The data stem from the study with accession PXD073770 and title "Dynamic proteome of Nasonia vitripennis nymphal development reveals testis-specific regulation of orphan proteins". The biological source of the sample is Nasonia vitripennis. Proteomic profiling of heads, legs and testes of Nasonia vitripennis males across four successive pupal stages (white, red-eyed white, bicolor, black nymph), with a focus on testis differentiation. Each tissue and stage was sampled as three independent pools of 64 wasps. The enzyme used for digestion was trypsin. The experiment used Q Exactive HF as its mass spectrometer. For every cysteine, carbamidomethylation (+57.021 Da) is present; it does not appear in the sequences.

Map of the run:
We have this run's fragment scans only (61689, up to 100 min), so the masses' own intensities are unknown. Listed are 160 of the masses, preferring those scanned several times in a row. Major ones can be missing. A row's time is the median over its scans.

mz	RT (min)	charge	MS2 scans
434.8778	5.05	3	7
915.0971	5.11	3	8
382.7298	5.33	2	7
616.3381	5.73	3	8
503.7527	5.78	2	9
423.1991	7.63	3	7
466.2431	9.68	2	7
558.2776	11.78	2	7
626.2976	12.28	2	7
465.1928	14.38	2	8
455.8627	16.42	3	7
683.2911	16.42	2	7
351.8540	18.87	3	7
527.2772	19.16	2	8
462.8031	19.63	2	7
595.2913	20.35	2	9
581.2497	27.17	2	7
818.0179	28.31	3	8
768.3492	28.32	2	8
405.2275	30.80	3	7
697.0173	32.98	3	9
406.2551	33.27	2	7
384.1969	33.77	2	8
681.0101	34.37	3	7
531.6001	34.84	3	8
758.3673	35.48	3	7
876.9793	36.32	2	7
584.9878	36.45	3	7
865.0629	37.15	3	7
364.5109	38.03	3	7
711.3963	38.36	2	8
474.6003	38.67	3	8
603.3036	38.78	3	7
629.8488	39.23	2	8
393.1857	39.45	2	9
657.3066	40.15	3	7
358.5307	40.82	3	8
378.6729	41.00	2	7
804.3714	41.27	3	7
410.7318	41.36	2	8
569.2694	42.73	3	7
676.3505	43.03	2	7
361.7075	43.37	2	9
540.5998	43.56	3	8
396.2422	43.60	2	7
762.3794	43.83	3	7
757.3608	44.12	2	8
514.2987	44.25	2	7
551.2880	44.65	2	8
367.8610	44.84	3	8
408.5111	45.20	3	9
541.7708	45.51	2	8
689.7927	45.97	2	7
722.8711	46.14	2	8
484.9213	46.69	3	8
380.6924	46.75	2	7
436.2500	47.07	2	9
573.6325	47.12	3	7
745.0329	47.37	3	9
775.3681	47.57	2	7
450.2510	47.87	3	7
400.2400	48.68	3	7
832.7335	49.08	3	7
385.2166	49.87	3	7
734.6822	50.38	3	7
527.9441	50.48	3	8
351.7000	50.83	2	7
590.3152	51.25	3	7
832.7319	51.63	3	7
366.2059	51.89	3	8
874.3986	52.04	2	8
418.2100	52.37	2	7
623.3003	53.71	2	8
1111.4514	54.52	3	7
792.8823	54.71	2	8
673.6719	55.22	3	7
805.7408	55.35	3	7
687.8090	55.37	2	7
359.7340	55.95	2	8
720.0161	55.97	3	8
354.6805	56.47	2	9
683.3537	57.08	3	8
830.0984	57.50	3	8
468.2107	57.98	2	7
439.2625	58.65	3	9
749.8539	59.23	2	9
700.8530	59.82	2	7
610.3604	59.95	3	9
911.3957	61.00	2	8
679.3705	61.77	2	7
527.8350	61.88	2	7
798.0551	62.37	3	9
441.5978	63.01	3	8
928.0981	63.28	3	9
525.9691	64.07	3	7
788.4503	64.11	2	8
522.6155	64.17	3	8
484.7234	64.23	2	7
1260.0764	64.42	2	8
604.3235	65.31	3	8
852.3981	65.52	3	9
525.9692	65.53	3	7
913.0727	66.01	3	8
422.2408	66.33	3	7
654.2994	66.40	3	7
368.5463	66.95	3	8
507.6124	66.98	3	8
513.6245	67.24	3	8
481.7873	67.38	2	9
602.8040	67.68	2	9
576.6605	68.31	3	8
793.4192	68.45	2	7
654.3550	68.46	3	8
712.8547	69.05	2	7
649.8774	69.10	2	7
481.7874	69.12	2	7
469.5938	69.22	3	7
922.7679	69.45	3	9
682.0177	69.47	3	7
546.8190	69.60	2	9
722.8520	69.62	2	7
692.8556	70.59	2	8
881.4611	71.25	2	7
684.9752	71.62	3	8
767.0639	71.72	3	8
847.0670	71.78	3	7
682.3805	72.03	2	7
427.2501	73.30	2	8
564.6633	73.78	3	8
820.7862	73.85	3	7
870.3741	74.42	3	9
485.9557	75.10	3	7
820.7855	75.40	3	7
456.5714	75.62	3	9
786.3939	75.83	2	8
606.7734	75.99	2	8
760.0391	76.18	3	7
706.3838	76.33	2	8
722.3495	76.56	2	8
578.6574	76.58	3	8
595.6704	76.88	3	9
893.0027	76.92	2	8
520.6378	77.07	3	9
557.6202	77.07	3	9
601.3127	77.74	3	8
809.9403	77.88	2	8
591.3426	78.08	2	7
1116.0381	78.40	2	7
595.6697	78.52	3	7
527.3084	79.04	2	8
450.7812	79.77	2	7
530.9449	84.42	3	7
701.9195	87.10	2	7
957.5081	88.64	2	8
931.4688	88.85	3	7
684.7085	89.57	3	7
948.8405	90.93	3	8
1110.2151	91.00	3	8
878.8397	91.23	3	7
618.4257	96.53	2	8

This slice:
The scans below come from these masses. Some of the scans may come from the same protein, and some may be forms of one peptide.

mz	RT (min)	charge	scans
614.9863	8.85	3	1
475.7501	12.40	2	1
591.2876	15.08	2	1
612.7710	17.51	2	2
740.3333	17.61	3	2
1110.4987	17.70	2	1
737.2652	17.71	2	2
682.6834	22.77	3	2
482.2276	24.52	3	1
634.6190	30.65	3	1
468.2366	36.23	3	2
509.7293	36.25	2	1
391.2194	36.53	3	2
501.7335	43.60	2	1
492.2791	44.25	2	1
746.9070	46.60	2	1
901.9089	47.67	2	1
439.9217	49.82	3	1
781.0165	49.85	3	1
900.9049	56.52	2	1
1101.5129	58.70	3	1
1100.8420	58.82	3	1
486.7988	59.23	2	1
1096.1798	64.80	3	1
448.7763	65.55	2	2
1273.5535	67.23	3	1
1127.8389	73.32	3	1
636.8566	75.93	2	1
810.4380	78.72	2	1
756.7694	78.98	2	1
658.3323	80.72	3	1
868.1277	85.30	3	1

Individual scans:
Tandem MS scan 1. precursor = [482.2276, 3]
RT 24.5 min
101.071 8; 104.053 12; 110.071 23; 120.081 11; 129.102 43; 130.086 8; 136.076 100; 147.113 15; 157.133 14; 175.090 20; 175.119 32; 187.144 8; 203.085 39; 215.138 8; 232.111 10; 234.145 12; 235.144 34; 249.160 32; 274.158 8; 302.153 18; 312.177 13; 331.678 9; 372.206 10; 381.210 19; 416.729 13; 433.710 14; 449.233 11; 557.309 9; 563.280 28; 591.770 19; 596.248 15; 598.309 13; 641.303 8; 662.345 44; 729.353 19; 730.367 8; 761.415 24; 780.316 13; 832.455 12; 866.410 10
Leading candidate: YVANMHGDEPVGR
Reliability: secure, 99%
What each peak is:
- immonium Y, 136.076
- a2, 235.144
- y1, 175.119
- immonium H, 110.071
- y11^2, 591.770
- y7, 729.353
- y8^2, 433.710
- immonium M, 104.053
- y8, 866.410
- y5, 557.309
- y12^2, 641.303

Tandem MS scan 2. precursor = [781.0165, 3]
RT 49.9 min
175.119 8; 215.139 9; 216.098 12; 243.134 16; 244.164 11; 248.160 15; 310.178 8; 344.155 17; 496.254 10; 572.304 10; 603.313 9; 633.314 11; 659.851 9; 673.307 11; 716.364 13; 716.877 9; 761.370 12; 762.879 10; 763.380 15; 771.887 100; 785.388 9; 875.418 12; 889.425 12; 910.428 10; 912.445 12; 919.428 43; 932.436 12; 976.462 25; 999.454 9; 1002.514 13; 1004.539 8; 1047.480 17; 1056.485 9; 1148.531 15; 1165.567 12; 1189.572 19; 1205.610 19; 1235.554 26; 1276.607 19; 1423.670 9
Leading candidate: AGNTCPSETFSGGVTNGAHWYK
Reliability: secure, 99%
What each peak is:
- y17^2, 919.428
- y8, 976.462
- y12, 1276.607
- y11, 1189.572
- b4, 344.155
- y7, 875.418
- y6, 761.370
- y4, 633.314
- y3, 496.254
- y17-H2O^2, 910.428
- y18^2, 999.454
- y13, 1423.670
- y2, 310.178

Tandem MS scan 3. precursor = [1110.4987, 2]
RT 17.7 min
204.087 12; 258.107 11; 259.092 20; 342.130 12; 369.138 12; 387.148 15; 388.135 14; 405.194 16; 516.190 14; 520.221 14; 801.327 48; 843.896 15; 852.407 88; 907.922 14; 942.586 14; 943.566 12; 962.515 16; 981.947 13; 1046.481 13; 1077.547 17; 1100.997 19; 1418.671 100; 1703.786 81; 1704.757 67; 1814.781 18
Leading candidate: GAEEEPSTPEDDKSKVDEEK isolated at M+1
Reliability: probable, 90%
What each peak is:
- y12, 1418.671
- y15^2, 852.407
- y15, 1703.786
- b8, 801.327
- int(EE), 259.092
- prec-H2O^2, 1100.997
- b17, 1814.781
- y9, 1077.547
- y8, 962.515
- y3, 405.194
- y15-NH3^2, 843.896
- b4, 387.148
- int(EEE), 388.135
- y4, 520.221
- b5, 516.190
- y16-H2O^2, 907.922
- b4-H2O, 369.138
- int(PED), 342.130
- b3, 258.107

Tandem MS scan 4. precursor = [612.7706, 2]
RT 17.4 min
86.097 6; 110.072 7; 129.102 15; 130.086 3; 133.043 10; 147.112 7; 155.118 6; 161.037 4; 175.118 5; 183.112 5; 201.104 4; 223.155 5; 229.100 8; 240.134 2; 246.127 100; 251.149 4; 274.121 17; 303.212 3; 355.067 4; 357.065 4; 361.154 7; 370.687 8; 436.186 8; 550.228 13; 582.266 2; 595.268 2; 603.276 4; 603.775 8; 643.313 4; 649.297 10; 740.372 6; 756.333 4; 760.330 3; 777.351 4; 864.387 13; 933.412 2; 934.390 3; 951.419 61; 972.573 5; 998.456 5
Leading candidate: CISSQVNCEK
Reliability: secure, 99%
What each peak is:
- a2, 246.127
- y8, 951.419
- b2, 274.121
- y1-H2O, 129.102
- y4, 550.228
- y7, 864.387
- y5, 649.297
- a1, 133.043
- y3, 436.186
- b3, 361.154
- y1, 147.112
- immonium L/I, 86.097
- y6, 777.351
- y8-NH3, 934.390
- y6-NH3, 760.330
- y1-NH3, 130.086
- y8-H2O, 933.412

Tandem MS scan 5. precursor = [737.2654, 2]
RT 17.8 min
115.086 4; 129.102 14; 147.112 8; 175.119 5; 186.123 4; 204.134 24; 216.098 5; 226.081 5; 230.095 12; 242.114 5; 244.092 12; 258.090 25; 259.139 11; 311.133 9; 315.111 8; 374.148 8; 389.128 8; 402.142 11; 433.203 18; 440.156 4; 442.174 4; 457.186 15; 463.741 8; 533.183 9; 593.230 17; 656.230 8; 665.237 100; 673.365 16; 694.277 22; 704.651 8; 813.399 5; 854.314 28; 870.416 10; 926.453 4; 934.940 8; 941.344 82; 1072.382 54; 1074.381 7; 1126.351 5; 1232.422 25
Leading candidate: SGPCMSCTCGGDGK
Reliability: secure, 99%
What each peak is:
- y12^2, 665.237
- y9, 941.344
- y10, 1072.382
- y8, 854.314
- int(PC), 258.090
- y11, 1232.422
- y2, 204.134
- y7, 694.277
- y5, 433.203
- y6, 593.230
- y1-H2O, 129.102
- int(PC-CO), 230.095
- b4, 402.142
- b5, 533.183
- y12-H2O^2, 656.230
- int(PCM), 389.128
- int(GPC), 315.111
- y1, 147.112
- a4, 374.148
- b3, 242.114
- y2-H2O, 186.123

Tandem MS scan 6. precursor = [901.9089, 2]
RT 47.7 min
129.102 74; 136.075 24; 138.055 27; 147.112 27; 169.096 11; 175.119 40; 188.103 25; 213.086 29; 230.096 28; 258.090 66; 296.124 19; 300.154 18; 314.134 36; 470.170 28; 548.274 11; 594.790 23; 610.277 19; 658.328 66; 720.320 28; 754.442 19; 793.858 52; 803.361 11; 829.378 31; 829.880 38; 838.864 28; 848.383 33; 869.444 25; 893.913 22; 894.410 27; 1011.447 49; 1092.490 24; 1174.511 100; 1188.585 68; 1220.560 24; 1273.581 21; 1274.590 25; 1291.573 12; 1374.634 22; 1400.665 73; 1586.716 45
Leading candidate: no reliable match

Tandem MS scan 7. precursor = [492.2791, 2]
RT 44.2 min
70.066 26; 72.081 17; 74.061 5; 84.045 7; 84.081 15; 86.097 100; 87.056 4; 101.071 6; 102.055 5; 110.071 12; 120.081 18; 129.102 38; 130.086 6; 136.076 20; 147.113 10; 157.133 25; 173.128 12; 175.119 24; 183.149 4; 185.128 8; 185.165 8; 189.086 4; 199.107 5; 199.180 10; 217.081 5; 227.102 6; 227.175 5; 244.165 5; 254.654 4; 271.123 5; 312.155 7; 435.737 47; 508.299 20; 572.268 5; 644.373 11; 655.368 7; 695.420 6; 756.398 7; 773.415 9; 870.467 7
Leading candidate: IPEDLIQR
Reliability: secure, 99%
What each peak is:
- immonium L/I, 86.097
- y7^2, 435.737
- immonium P, 70.066
- y1, 175.119
- y5, 644.373
- int(LI-CO), 199.180
- y6, 773.415
- y7, 870.467
- immonium E-H2O, 84.045
- immonium Q, 101.071
- int(PE), 227.102
- immonium E, 102.055
- int(LI), 227.175
- int(PE-CO), 199.107
- a2, 183.149

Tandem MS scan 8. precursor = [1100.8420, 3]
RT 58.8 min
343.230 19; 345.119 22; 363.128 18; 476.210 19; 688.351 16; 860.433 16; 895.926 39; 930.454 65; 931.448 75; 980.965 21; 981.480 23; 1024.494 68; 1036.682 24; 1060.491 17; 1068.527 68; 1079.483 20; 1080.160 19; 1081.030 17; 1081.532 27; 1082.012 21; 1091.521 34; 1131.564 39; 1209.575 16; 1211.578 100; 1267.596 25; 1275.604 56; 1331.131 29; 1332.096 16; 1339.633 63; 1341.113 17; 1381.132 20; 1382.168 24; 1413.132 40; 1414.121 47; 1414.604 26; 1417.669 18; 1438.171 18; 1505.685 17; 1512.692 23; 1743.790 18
Leading candidate: TTCLM[Oxidation]QQCTLSVAGCRPVYQPGICCPVK
Reliability: secure, 99%
What each peak is:
- y21^2, 1211.578
- y16^2, 931.448
- y18^2, 1024.494
- y8, 930.454
- y23^2, 1339.633
- y22^2, 1275.604
- y24^2, 1413.132
- y20^2, 1131.564
- y15^2, 895.926
- y23-NH3^2, 1331.131
- y19^2 isotope, 1081.532
- b3-H2O, 345.119
- y17^2, 980.965
- b4, 476.210
- y3, 343.230
- y12, 1417.669
- b3, 363.128
- y19^2, 1081.030

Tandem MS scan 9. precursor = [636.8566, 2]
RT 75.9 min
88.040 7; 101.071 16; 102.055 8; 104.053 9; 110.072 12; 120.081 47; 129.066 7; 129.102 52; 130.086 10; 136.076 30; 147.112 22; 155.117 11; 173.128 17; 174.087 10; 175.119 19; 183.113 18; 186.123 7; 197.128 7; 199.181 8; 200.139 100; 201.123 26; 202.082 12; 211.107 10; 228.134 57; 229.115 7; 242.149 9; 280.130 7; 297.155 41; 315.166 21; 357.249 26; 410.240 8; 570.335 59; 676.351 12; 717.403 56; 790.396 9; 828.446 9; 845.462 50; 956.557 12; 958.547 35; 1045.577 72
Leading candidate: NLSLQFPNLAR
Reliability: secure, 99%
What each peak is:
- a2, 200.139
- y9, 1045.577
- y5, 570.335
- b2, 228.134
- y6, 717.403
- y7, 845.462
- immonium F, 120.081
- b3-H2O, 297.155
- y8, 958.547
- int(LS), 201.123
- b3, 315.166
- y1, 175.119
- int(LS-H2O), 183.113
- int(LS-CO), 173.128
- immonium Q, 101.071
- b2-NH3, 211.107
- int(LQ), 242.149
- b4-H2O, 410.240

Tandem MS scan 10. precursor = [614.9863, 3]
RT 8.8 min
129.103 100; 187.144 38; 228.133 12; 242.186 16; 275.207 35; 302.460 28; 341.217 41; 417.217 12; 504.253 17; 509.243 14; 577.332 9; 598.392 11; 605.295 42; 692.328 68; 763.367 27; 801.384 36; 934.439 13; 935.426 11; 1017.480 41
Leading candidate: KLPKNEQAGNASTSGQGR
Reliability: probable, 90%
What each peak is:
- y7, 692.328
- y6, 605.295
- y16^2, 801.384
- y8, 763.367
- y5, 504.253
- b2, 242.186
- y10, 934.439
- y4, 417.217

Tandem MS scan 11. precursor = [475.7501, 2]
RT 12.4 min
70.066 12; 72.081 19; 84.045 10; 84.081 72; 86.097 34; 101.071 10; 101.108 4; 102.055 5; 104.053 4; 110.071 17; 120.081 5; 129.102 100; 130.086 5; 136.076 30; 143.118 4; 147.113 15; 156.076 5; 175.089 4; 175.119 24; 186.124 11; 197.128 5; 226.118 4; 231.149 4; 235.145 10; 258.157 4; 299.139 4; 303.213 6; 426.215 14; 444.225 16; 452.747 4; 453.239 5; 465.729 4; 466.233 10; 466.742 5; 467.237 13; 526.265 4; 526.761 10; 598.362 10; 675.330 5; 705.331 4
Leading candidate: KFELEER
Reliability: uncertain, 40%
What each peak is:
- immonium K-NH3, 84.081
- immonium L/I, 86.097
- y1, 175.119
- prec-NH3^2, 467.237
- immonium E-H2O, 84.045
- y5, 675.330
- prec-H2O^2, 466.742
- immonium F, 120.081
- immonium E, 102.055
- b2-H2O, 258.157
- a1, 101.108

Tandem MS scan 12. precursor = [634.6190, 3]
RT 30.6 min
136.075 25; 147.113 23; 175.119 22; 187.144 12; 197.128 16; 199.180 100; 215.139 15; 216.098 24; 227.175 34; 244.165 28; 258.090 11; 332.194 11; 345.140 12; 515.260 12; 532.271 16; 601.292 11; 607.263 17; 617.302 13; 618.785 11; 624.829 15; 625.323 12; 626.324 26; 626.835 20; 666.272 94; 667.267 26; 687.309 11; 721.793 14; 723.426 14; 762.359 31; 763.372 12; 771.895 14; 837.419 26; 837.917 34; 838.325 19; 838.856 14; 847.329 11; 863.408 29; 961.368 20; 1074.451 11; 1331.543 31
Leading candidate: IITNEPCLNCTCHNR
Reliability: secure, 99%
What each peak is:
- a2, 199.180
- y10^2, 666.272
- b2, 227.175
- y10, 1331.543
- int(TN), 216.098
- y1, 175.119
- y7, 961.368
- y13^2, 838.325
- int(IT-H2O), 197.128
- int(IT), 215.139
- y11-H2O^2, 721.793
- int(TNE), 345.140
- int(IT-CO), 187.144
- int(PC), 258.090
- y8, 1074.451
- y5, 687.309
- y6, 847.329

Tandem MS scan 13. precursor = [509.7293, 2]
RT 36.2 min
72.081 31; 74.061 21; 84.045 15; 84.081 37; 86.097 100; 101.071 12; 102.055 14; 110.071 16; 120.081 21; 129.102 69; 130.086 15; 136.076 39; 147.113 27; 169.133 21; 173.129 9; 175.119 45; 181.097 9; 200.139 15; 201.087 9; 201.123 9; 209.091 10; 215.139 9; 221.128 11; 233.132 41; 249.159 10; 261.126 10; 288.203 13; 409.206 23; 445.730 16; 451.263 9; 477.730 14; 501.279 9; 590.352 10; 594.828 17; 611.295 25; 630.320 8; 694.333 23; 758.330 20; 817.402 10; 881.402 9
Leading candidate: M[Oxidation]LM[Oxidation]CYLR
Reliability: secure, 99%
What each peak is:
- immonium L/I, 86.097
- y1, 175.119
- a2, 233.132
- immonium Y, 136.076
- y4, 611.295
- y5-CH4SO, 694.333
- y5, 758.330
- prec-CH4SO^2, 477.730
- y2, 288.203
- b2, 261.126
- y3, 451.263

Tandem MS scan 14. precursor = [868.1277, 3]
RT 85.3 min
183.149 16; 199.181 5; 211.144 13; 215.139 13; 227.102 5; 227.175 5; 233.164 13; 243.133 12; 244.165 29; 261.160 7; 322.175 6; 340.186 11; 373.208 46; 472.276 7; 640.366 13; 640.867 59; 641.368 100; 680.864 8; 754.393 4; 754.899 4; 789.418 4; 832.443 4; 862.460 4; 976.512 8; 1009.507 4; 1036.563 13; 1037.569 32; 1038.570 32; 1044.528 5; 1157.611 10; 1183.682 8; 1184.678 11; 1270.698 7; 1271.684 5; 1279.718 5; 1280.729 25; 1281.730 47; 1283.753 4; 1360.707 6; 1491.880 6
Leading candidate: LFTQWRPDLINELNNYLVPEK
Reliability: secure, 99%
What each peak is:
- y3, 373.208
- a2, 233.164
- b9, 1157.611
- y8, 976.512
- b2, 261.160
- y4, 472.276
- b10, 1270.698
- b8, 1044.528
- y7, 862.460
- b16^2, 1009.507
- b6, 832.443

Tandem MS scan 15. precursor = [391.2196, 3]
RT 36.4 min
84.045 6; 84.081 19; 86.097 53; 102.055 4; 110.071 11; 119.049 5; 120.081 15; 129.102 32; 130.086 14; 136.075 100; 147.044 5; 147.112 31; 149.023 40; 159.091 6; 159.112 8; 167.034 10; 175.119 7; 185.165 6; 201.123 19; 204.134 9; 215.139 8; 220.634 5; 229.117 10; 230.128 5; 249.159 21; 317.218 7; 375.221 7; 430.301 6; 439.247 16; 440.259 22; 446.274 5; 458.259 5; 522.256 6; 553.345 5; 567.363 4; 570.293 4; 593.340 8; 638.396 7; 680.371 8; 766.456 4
Leading candidate: YLEQAHIGIK
Reliability: secure, 99%
What each peak is:
- immonium Y, 136.075
- immonium L/I, 86.097
- y1-H2O, 129.102
- y1, 147.112
- a2, 249.159
- immonium K-NH3, 84.081
- y8-H2O^2, 439.247
- y1-NH3, 130.086
- immonium H, 110.071
- y3^2, 159.112
- y7-NH3^2, 375.221
- y3, 317.218
- y6, 638.396
- immonium E-H2O, 84.045
- y4, 430.301
- y5, 567.363
- y7, 766.456
- immonium E, 102.055

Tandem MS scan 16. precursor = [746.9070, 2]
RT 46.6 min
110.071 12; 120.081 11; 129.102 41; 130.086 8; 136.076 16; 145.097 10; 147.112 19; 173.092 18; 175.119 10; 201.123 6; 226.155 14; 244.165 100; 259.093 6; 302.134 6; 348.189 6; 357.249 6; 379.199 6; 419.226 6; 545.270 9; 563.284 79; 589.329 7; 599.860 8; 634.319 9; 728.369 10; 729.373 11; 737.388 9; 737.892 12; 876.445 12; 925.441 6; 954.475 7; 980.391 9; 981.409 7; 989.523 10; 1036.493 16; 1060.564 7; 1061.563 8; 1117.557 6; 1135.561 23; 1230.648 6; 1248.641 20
Leading candidate: FGTGSKDTLEVIPK isolated at M+1
Reliability: probable, 90%
What each peak is:
- y2, 244.165
- y1-H2O, 129.102
- b11, 1135.561
- b12, 1248.641
- y1, 147.112
- b10, 1036.493
- y2-H2O, 226.155
- prec-NH3^2, 737.892
- immonium F, 120.081
- y1-NH3, 130.086
- y3, 357.249
- b11-H2O, 1117.557

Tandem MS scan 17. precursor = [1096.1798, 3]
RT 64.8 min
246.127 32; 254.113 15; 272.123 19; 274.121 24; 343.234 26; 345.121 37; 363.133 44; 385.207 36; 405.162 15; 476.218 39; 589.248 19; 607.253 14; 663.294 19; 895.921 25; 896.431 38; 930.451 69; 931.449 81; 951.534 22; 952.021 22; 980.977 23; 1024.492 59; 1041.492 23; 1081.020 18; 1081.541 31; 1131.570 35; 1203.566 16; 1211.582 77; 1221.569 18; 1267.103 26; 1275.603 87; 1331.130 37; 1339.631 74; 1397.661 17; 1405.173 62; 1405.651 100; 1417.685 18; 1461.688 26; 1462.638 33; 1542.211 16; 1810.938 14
Leading candidate: TTCLMQQCTLSVAGCRPVYQPGICCPVK isolated at M+2
Reliability: secure, 99%
What each peak is:
- b12-H2O, 1405.651
- y22^2, 1275.603
- y16^2, 931.449
- y21^2, 1211.582
- y23^2, 1339.631
- y8, 930.451
- y24^2, 1405.173
- y18^2, 1024.492
- b3, 363.133
- b4, 476.218
- y15^2 isotope, 896.431
- y23-NH3^2, 1331.130
- b3-H2O, 345.121
- y20^2, 1131.570
- b25-H2O^2, 1462.638
- int(CL-CO), 246.127
- y22-NH3^2, 1267.103
- y3, 343.234
- y25^2, 1461.688
- y15^2, 895.921
- int(CL), 274.121
- y9-NH3, 1041.492
- y17^2, 980.977
- y5, 663.294
- b5-H2O, 589.248
- y12, 1417.685
- y19^2, 1081.020
- y10, 1221.569
- int(CLM), 405.162
- b5, 607.253

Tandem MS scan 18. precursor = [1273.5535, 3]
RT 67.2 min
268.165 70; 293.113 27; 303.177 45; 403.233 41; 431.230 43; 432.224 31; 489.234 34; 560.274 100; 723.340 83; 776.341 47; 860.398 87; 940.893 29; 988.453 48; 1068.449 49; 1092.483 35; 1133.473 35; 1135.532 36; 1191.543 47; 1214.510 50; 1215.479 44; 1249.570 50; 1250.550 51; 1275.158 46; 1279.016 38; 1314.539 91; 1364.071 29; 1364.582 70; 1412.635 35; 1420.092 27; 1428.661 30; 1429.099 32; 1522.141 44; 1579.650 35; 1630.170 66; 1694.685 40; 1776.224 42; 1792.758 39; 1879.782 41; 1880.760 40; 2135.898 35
Leading candidate: APVYETDSTQVAEYEGGAASGCYYNFQHYQEGAR
Reliability: secure, 99%
What each peak is:
- b5, 560.274
- y23^2, 1314.539
- y7, 860.398
- y6, 723.340
- y24^2 isotope, 1364.582
- b3, 268.165
- b29^2, 1630.170
- y21^2, 1214.510
- y10, 1249.570
- y19^2, 1068.449
- y8, 988.453
- b11, 1191.543
- b7, 776.341
- y3, 303.177
- y27^2, 1522.141
- b4, 431.230
- y31^2, 1776.224
- y15, 1879.782
- a4, 403.233
- y30^2, 1694.685
- y14, 1792.758
- y22^2, 1279.016
- y9, 1135.532
- y19, 2135.898
- y11, 1412.635
- y28^2, 1579.650
- b10, 1092.483
- int(PVYE), 489.234
- y4, 432.224
- y24^2, 1364.071
- int(YE), 293.113

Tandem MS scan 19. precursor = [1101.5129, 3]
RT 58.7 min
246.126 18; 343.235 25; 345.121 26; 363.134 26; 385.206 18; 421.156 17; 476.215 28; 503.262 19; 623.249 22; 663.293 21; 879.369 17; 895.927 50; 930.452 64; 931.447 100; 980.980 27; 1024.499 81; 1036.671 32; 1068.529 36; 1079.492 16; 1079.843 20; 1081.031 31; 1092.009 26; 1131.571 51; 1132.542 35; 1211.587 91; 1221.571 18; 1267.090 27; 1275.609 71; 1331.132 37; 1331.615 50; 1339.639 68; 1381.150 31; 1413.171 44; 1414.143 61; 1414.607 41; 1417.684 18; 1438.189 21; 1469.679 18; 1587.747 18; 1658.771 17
Leading candidate: TTCLM[Oxidation]QQCTLSVAGCRPVYQPGICCPVK isolated at M+2
Reliability: secure, 99%
What each peak is:
- y16^2, 931.447
- y21^2, 1211.587
- y18^2, 1024.499
- y22^2, 1275.609
- y23^2, 1339.639
- y8, 930.452
- y20^2, 1131.571
- y15^2, 895.927
- y24^2, 1413.171
- y23-NH3^2, 1331.132
- y19^2, 1081.031
- y24-CH4SO^2, 1381.150
- b4, 476.215
- y17^2, 980.980
- y22-NH3^2, 1267.090
- b3-H2O, 345.121
- b3, 363.134
- y3, 343.235
- b5, 623.249
- y5, 663.293
- y4, 503.262
- y12, 1417.684
- y25^2, 1469.679
- y10, 1221.571
- int(CLM[Oxidation]), 421.156
- b7, 879.369

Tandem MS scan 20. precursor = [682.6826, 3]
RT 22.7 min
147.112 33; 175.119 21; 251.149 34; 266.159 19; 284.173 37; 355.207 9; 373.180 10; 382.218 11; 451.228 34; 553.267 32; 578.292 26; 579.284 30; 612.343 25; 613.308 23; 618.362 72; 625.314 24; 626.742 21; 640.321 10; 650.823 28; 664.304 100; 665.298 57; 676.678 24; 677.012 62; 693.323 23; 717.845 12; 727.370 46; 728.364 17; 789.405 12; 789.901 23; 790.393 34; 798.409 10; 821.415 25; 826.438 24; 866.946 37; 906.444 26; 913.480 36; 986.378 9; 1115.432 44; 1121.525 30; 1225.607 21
Leading candidate: [Acetyl]-ASLHQNKPSQSVDSVAAHK
Reliability: secure, 99%
What each peak is:
- prec-NH3^3, 677.012
- y7, 727.370
- y16^2, 866.946
- y2, 284.173
- y9, 913.480
- b4, 451.228
- int(LH), 251.149
- y1, 147.112
- b5, 579.284
- y16^3, 578.292
- b7, 821.415
- y6, 612.343
- prec-H2O^3, 676.678
- y8, 826.438
- b6, 693.323
- y12^2, 613.308
- y15-NH3^2, 789.901
- y12, 1225.607
- y2-H2O, 266.159
- b13^2, 717.845
- y15-H2O^2, 789.405
- y15^2, 798.409
- y3, 355.207

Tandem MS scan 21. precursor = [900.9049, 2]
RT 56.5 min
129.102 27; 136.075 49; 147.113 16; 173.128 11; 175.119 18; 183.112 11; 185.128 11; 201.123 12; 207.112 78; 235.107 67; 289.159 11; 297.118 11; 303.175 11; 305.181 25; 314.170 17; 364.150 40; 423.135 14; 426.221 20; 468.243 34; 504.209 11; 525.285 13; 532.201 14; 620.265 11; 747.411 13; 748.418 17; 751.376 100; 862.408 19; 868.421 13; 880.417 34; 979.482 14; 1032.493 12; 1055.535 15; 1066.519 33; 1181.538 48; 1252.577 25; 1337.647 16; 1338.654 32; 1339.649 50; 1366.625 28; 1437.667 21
Leading candidate: AYEANADSVEPWYGTK
Reliability: secure, 99%
What each peak is:
- y6, 751.376
- a2, 207.112
- b2, 235.107
- immonium Y, 136.075
- y10, 1181.538
- b3, 364.150
- y7, 880.417
- y4, 468.243
- y9, 1066.519
- y12, 1366.625
- y1-H2O, 129.102
- y11, 1252.577
- y3, 305.181
- y13, 1437.667
- y7-H2O, 862.408
- y1, 147.113
- b5-NH3, 532.201
- y8, 979.482
- b6, 620.265
Likely co-fragmented peptide: LAEM[Oxidation]PADSGYPAYLGAR (2+, m/z 899.42): y1 175.119, b2 185.128, y3 303.175, b3 314.170, y7 747.411, y13 1337.647

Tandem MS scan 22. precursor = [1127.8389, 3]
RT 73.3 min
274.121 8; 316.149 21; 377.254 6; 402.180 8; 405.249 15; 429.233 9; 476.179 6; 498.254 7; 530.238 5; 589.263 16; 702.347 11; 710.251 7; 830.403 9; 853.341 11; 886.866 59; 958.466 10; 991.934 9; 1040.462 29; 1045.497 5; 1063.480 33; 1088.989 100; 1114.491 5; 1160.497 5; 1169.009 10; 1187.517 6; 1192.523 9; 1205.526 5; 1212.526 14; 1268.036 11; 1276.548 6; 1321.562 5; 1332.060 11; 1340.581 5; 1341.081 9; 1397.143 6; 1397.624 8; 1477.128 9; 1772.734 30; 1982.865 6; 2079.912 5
Leading candidate: SDIICLQQSCPPPIPGCHEEPIGGFCCPR
Reliability: secure, 99%
What each peak is:
- y19^2, 1088.989
- y15^2, 886.866
- y9, 1063.480
- y15, 1772.734
- y18^2, 1040.462
- b3, 316.149
- b5, 589.263
- int(PPPI), 405.249
- y21^2, 1212.526
- y22-NH3^2, 1268.036
- y7, 853.341
- y23-NH3^2, 1332.060
- b6, 702.347
- y20^2, 1169.009
- b8, 958.466
- y17^2, 991.934
- b4, 429.233
- y25^2, 1477.128
- y10, 1192.523
- b7, 830.403
- y23^2 isotope, 1341.081
- int(CLQ), 402.180
- int(IC), 274.121
- int(PGCHEE), 710.251
- b10-H2O, 1187.517
- y17, 1982.865
- y22^2, 1276.548
- b9, 1045.497
- y20-NH3^2, 1160.497
- int(CLQQ), 530.238
- y18, 2079.912
- b10, 1205.526
- y11, 1321.562
- y23^2, 1340.581

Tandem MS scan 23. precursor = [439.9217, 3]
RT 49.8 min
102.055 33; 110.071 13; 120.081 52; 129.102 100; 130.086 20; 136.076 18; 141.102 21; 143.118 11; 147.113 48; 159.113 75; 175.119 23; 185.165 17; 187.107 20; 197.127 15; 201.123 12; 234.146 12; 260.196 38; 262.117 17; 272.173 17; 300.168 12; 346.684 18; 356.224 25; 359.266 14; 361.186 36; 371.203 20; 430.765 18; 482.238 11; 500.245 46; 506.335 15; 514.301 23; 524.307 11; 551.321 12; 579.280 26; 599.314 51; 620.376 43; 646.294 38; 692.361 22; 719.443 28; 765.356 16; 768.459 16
Leading candidate: KGNAEVVNFVLK
Reliability: secure, 99%
What each peak is:
- y1-H2O, 129.102
- immonium F, 120.081
- b6, 599.314
- y1, 147.113
- b5, 500.245
- y5, 620.376
- y2, 260.196
- int(VNF), 361.186
- immonium E, 102.055
- y6, 719.443
- y1-NH3, 130.086
- b4, 371.203
- a3, 272.173
- y4, 506.335
- y3, 359.266
- b3, 300.168
- b5-H2O, 482.238

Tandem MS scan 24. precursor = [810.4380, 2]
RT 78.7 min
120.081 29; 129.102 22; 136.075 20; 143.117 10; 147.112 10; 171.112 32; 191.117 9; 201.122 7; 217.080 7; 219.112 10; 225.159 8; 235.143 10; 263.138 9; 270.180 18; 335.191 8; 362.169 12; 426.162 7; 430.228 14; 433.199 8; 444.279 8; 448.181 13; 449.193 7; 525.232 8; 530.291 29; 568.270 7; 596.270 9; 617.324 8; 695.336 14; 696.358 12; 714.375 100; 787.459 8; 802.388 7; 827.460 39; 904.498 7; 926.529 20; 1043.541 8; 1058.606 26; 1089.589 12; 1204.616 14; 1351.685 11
Leading candidate: FANDIGTITLESPIK isolated at M+1
Reliability: probable, 90%
What each peak is:
- immonium F, 120.081
- y10, 1058.606
- y1-H2O, 129.102
- b4, 448.181
- b2, 219.112
- y1, 147.112
- a2, 191.117
- y4, 444.279
- y7, 787.459
Likely co-fragmented peptide: VAVFDYVIPSPQGTK (2+, m/z 810.94): b2 171.112, b3 270.180, y5 530.291, y6 617.324, b6 695.336, y7 714.375, y8 827.460, y9 926.529, y10 1089.589, y11 1204.616, y12 1351.685

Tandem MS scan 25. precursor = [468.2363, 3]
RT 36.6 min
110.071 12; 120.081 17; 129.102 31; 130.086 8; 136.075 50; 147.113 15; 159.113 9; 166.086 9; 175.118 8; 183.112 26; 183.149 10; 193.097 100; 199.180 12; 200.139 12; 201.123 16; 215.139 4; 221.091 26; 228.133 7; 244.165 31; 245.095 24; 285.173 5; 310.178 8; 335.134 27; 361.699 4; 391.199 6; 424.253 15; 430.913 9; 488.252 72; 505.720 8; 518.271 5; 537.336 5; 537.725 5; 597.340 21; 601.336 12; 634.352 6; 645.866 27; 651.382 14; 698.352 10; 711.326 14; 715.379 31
Leading candidate: no reliable match

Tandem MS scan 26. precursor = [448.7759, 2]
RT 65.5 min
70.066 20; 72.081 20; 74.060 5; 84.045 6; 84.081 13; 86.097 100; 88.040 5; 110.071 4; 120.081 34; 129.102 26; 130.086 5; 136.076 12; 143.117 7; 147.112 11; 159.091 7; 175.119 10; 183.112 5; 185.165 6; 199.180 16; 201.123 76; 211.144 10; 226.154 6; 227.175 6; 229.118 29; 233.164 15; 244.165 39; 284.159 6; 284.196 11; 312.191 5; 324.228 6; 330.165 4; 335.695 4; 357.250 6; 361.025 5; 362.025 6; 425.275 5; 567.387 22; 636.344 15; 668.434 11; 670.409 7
Leading candidate: DLTPLLPK
Reliability: secure, 99%
What each peak is:
- immonium L/I, 86.097
- a2, 201.123
- y2, 244.165
- b2, 229.118
- y1-H2O, 129.102
- y5, 567.387
- immonium P, 70.066
- int(LL-CO), 199.180
- immonium K-NH3, 84.081
- y1, 147.112
- y6, 668.434
- y5^2, 284.196
- int(PL), 211.144
- y3, 357.250
- int(PLL), 324.228
- y2-H2O, 226.154
- int(LL), 227.175
- y1-NH3, 130.086
- int(LTP), 312.191
- int(LTPL), 425.275
- immonium T, 74.060
- a1, 88.040
- b3, 330.165

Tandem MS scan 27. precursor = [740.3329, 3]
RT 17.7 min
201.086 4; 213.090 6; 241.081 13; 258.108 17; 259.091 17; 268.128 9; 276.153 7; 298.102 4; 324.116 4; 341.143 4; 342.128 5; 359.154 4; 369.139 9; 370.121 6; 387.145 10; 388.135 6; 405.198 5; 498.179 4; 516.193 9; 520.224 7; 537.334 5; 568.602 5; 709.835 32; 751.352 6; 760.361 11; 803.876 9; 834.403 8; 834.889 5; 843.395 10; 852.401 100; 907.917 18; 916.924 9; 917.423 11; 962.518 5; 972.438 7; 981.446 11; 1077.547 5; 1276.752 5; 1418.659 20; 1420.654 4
Leading candidate: GAEEEPSTPEDDKSKVDEEK
Reliability: secure, 99%
What each peak is:
- y15^2, 852.401
- y12^2, 709.835
- y12, 1418.659
- int(EE), 259.091
- b3, 258.108
- int(EE-H2O), 241.081
- y13^2, 760.361
- y17^2, 981.446
- y16^2 isotope, 917.423
- b4, 387.145
- y15-H2O^2, 843.395
- y14^2, 803.876
- b4-H2O, 369.139
- y16^2, 916.924
- b5, 516.193
- y2, 276.153
- y4, 520.224
- y13-H2O^2, 751.352
- int(EEE), 388.135
- int(EEE-H2O), 370.121
- y9, 1077.547
- y3, 405.198
- y8, 962.518
- int(PED), 342.128
- int(AE), 201.086
- a4, 359.154
- int(PED-H2O), 324.116
- b5-H2O, 498.179

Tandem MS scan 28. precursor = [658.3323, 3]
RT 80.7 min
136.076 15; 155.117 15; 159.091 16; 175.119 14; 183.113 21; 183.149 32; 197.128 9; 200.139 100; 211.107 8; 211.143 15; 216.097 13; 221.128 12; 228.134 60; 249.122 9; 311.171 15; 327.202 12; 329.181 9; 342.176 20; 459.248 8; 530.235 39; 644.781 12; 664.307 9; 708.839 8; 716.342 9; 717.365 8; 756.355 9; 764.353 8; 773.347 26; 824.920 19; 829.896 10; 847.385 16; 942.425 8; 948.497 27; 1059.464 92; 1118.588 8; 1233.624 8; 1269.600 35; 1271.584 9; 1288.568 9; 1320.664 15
Leading candidate: NLNITFPIPDMQEHFR isolated at M+1
Reliability: secure, 99%
What each peak is:
- a2, 200.139
- y8, 1059.464
- b2, 228.134
- y8^2, 530.235
- y10, 1269.600
- int(PI-CO), 183.149
- b3, 342.176
- y6, 847.385
- int(PI), 211.143
- int(NIT-H2O), 311.171
- y1, 175.119
- int(TF-CO), 221.128
- int(NIT), 329.181
- y5, 716.342
- int(TF), 249.122
- y11^2, 708.839
- b2-NH3, 211.107
- y3, 459.248

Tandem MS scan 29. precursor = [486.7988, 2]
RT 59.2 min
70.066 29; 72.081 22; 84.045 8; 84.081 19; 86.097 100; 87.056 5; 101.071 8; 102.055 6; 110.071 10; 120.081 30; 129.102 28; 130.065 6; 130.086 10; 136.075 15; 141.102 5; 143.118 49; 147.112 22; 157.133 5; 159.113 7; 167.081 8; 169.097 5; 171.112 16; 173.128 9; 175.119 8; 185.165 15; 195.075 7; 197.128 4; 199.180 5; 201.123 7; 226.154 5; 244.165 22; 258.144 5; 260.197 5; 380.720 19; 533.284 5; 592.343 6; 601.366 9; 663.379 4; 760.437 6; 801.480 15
Leading candidate: GLSLNQVLK isolated at M+1
Reliability: probable, 85%
Lower-ranked matches: LVPAFLQGK, outside chance, 10%
Different peptides fit this precursor.
What each peak is under the best match:
- immonium L/I, 86.097
- a2, 143.118
- y1-H2O, 129.102
- immonium V, 72.081
- y4^2, 244.165
- y1, 147.112
- immonium K-NH3, 84.081
- b2, 171.112
- y7, 801.480
- y1-NH3, 130.086
- int(LS-CO), 173.128
- y5, 601.366
- immonium Q-NH3, 84.045
- immonium Q, 101.071
- int(LS), 201.123
- y2, 260.197
- b3, 258.144
- immonium N, 87.056

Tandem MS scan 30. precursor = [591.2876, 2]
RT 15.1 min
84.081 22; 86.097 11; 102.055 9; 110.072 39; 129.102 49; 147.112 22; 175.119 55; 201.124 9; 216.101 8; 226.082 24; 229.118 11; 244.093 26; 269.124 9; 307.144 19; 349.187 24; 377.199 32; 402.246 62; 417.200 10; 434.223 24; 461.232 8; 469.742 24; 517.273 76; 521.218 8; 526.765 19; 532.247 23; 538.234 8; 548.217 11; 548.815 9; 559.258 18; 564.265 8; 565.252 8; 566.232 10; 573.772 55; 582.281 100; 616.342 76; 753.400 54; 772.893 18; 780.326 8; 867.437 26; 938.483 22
Leading candidate: ENANHVDLNR
Reliability: secure, 99%
What each peak is:
- prec-H2O^2, 582.281
- y4, 517.273
- y5, 616.342
- y3, 402.246
- y1, 175.119
- y6, 753.400
- immonium H, 110.072
- y6^2, 377.199
- y7, 867.437
- b2, 244.093
- y7^2, 434.223
- y8^2, 469.742
- b2-H2O, 226.082
- y8, 938.483
- y9^2, 526.765
- b5-H2O, 548.217
- immonium L/I, 86.097
- int(DL), 229.118
- b5, 566.232
- int(DL-CO), 201.124
- a1, 102.055
- b7, 780.326
- y8-NH3^2, 461.232
- a5, 538.234

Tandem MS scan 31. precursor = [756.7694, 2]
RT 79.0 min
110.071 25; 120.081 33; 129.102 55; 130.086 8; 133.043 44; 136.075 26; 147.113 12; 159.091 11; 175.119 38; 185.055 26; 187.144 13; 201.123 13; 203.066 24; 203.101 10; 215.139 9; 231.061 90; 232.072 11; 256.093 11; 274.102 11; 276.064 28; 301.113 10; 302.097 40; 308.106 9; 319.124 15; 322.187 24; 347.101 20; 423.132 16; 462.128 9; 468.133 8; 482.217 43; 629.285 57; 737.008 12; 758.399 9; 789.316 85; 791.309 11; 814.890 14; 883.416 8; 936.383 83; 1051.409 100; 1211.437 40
Leading candidate: DDACDFCFCFR
Reliability: secure, 99%
What each peak is:
- y7, 1051.409
- b2, 231.061
- y5, 789.316
- y6, 936.383
- y4, 629.285
- immonium C(cam), 133.043
- y3, 482.217
- y8, 1211.437
- b3, 302.097
- y1, 175.119
- immonium F, 120.081
- int(CD), 276.064
- y2, 322.187
- a2, 203.066
- int(DAC), 347.101
- int(CDF), 423.132
- a3, 274.102
- b4, 462.128
- int(FC), 308.106
- int(CFC), 468.133

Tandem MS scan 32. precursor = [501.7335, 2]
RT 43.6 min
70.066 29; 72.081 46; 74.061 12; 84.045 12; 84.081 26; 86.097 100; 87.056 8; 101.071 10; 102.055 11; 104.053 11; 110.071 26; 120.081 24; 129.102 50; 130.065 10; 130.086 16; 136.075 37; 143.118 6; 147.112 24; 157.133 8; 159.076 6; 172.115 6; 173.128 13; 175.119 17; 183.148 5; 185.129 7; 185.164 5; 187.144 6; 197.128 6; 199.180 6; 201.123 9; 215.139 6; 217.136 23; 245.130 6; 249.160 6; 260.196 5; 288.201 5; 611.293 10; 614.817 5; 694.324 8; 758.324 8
Against scan 13, the neutral mass is about 15.99 Da lighter. Recurring here: that scan's y1, y2, y4 and y5. Shifted by that mass: that scan's b2 to 245.130.
Leading candidate: MLM[Oxidation]CYLR
Reliability: secure, 99%
What each peak is:
- immonium L/I, 86.097
- immonium Y, 136.075
- a2, 217.136
- y1, 175.119
- immonium M, 104.053
- y4, 611.293
- y5, 758.324
- b2, 245.130
- y2, 288.201

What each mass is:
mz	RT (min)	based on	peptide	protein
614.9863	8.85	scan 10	KLPKNEQAGNASTSGQGR	small monomeric GTPase (A0A7M7QR60)
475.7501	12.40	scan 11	KFELEER (only a guess)	Uncharacterized protein (A0A7M7QFJ0), if the peptide is right
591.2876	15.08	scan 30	ENANHVDLNR	Peptidase M14 domain-containing protein (A0A7M7QXF9)
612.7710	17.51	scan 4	CISSQVNCEK	VWFC domain-containing protein (A0A7M7IMN5)
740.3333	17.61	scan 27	GAEEEPSTPEDDKSKVDEEK	VWFC domain-containing protein (A0A7M7IMN5)
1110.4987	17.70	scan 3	GAEEEPSTPEDDKSKVDEEK isolated at M+1	VWFC domain-containing protein (A0A7M7IMN5)
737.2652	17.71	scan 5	SGPCMSCTCGGDGK	VWFC domain-containing protein (A0A7M7IMN5)
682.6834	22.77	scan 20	[Acetyl]-ASLHQNKPSQSVDSVAAHK	Insulin-degrading enzyme (A0A7M7PZX8)
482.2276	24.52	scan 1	YVANMHGDEPVGR	Peptidase M14 domain-containing protein (A0A7M7QXF9)
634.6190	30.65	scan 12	IITNEPCLNCTCHNR	VWFC domain-containing protein (A0A7M7IMN5)
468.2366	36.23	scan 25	no label	-
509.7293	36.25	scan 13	M[Oxidation]LM[Oxidation]CYLR	VWFC domain-containing protein (A0A7M7IMN5)
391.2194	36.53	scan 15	YLEQAHIGIK	Peptidase M14 domain-containing protein (A0A7M7QXF9)
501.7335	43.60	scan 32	MLM[Oxidation]CYLR	VWFC domain-containing protein (A0A7M7IMN5)
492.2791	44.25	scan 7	IPEDLIQR	Insulin-degrading enzyme (A0A7M7PZX8)
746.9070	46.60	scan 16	FGTGSKDTLEVIPK isolated at M+1	Insulin-degrading enzyme (A0A7M7PZX8)
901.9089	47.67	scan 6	no label	-
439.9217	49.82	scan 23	KGNAEVVNFVLK	Peptidase M14 domain-containing protein (A0A7M7QXF9)
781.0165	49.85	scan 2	AGNTCPSETFSGGVTNGAHWYK	Peptidase M14 domain-containing protein (A0A7M7QXF9)
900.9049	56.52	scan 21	AYEANADSVEPWYGTK	Insulin-degrading enzyme (A0A7M7PZX8)
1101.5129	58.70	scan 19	TTCLM[Oxidation]QQCTLSVAGCRPVYQPGICCPVK isolated at M+2	VWFC domain-containing protein (A0A7M7IMN5)
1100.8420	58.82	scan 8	TTCLM[Oxidation]QQCTLSVAGCRPVYQPGICCPVK	VWFC domain-containing protein (A0A7M7IMN5)
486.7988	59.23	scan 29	GLSLNQVLK isolated at M+1	-
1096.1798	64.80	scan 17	TTCLMQQCTLSVAGCRPVYQPGICCPVK isolated at M+2	VWFC domain-containing protein (A0A7M7IMN5)
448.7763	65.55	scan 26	DLTPLLPK	Insulin-degrading enzyme (A0A7M7PZX8)
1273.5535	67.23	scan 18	APVYETDSTQVAEYEGGAASGCYYNFQHYQEGAR	VWFC domain-containing protein (A0A7M7IMN5)
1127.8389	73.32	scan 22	SDIICLQQSCPPPIPGCHEEPIGGFCCPR	VWFC domain-containing protein (A0A7M7IMN5)
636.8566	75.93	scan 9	NLSLQFPNLAR	Peptidase M14 domain-containing protein (A0A7M7QXF9)
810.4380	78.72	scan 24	FANDIGTITLESPIK isolated at M+1	Peptidase S1 domain-containing protein (A0A7M7IQW6)
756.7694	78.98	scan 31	DDACDFCFCFR	VWFC domain-containing protein (A0A7M7IMN5)
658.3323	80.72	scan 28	NLNITFPIPDMQEHFR isolated at M+1	Insulin-degrading enzyme (A0A7M7PZX8)
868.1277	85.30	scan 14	LFTQWRPDLINELNNYLVPEK	Insulin-degrading enzyme (A0A7M7PZX8)

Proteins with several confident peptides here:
- Scans 1, 2, 9, 15, 23 and 30: 6 peptides of Peptidase M14 domain-containing protein (A0A7M7QXF9). These scans cover residues 47-57, 91-103, 161-170, 261-282, 329-338 and 401-412 of its 1668 residues.
- Scans 3, 4, 5, 8, 12, 13, 17, 18, 19, 22, 27, 31 and 32: 9 peptides of VWFC domain-containing protein (A0A7M7IMN5). These scans cover residues 30-85, 176-203, 1459-1468, 1608-1627, 2490-2529 and 2588-2601 of its 2629 residues.
- Scans 7, 14, 16, 20, 21, 26 and 28: 7 peptides of Insulin-degrading enzyme (A0A7M7PZX8). These scans cover residues 2-20, 206-219, 300-315, 443-463, 472-487, 493-500 and 742-749 of its 1016 residues.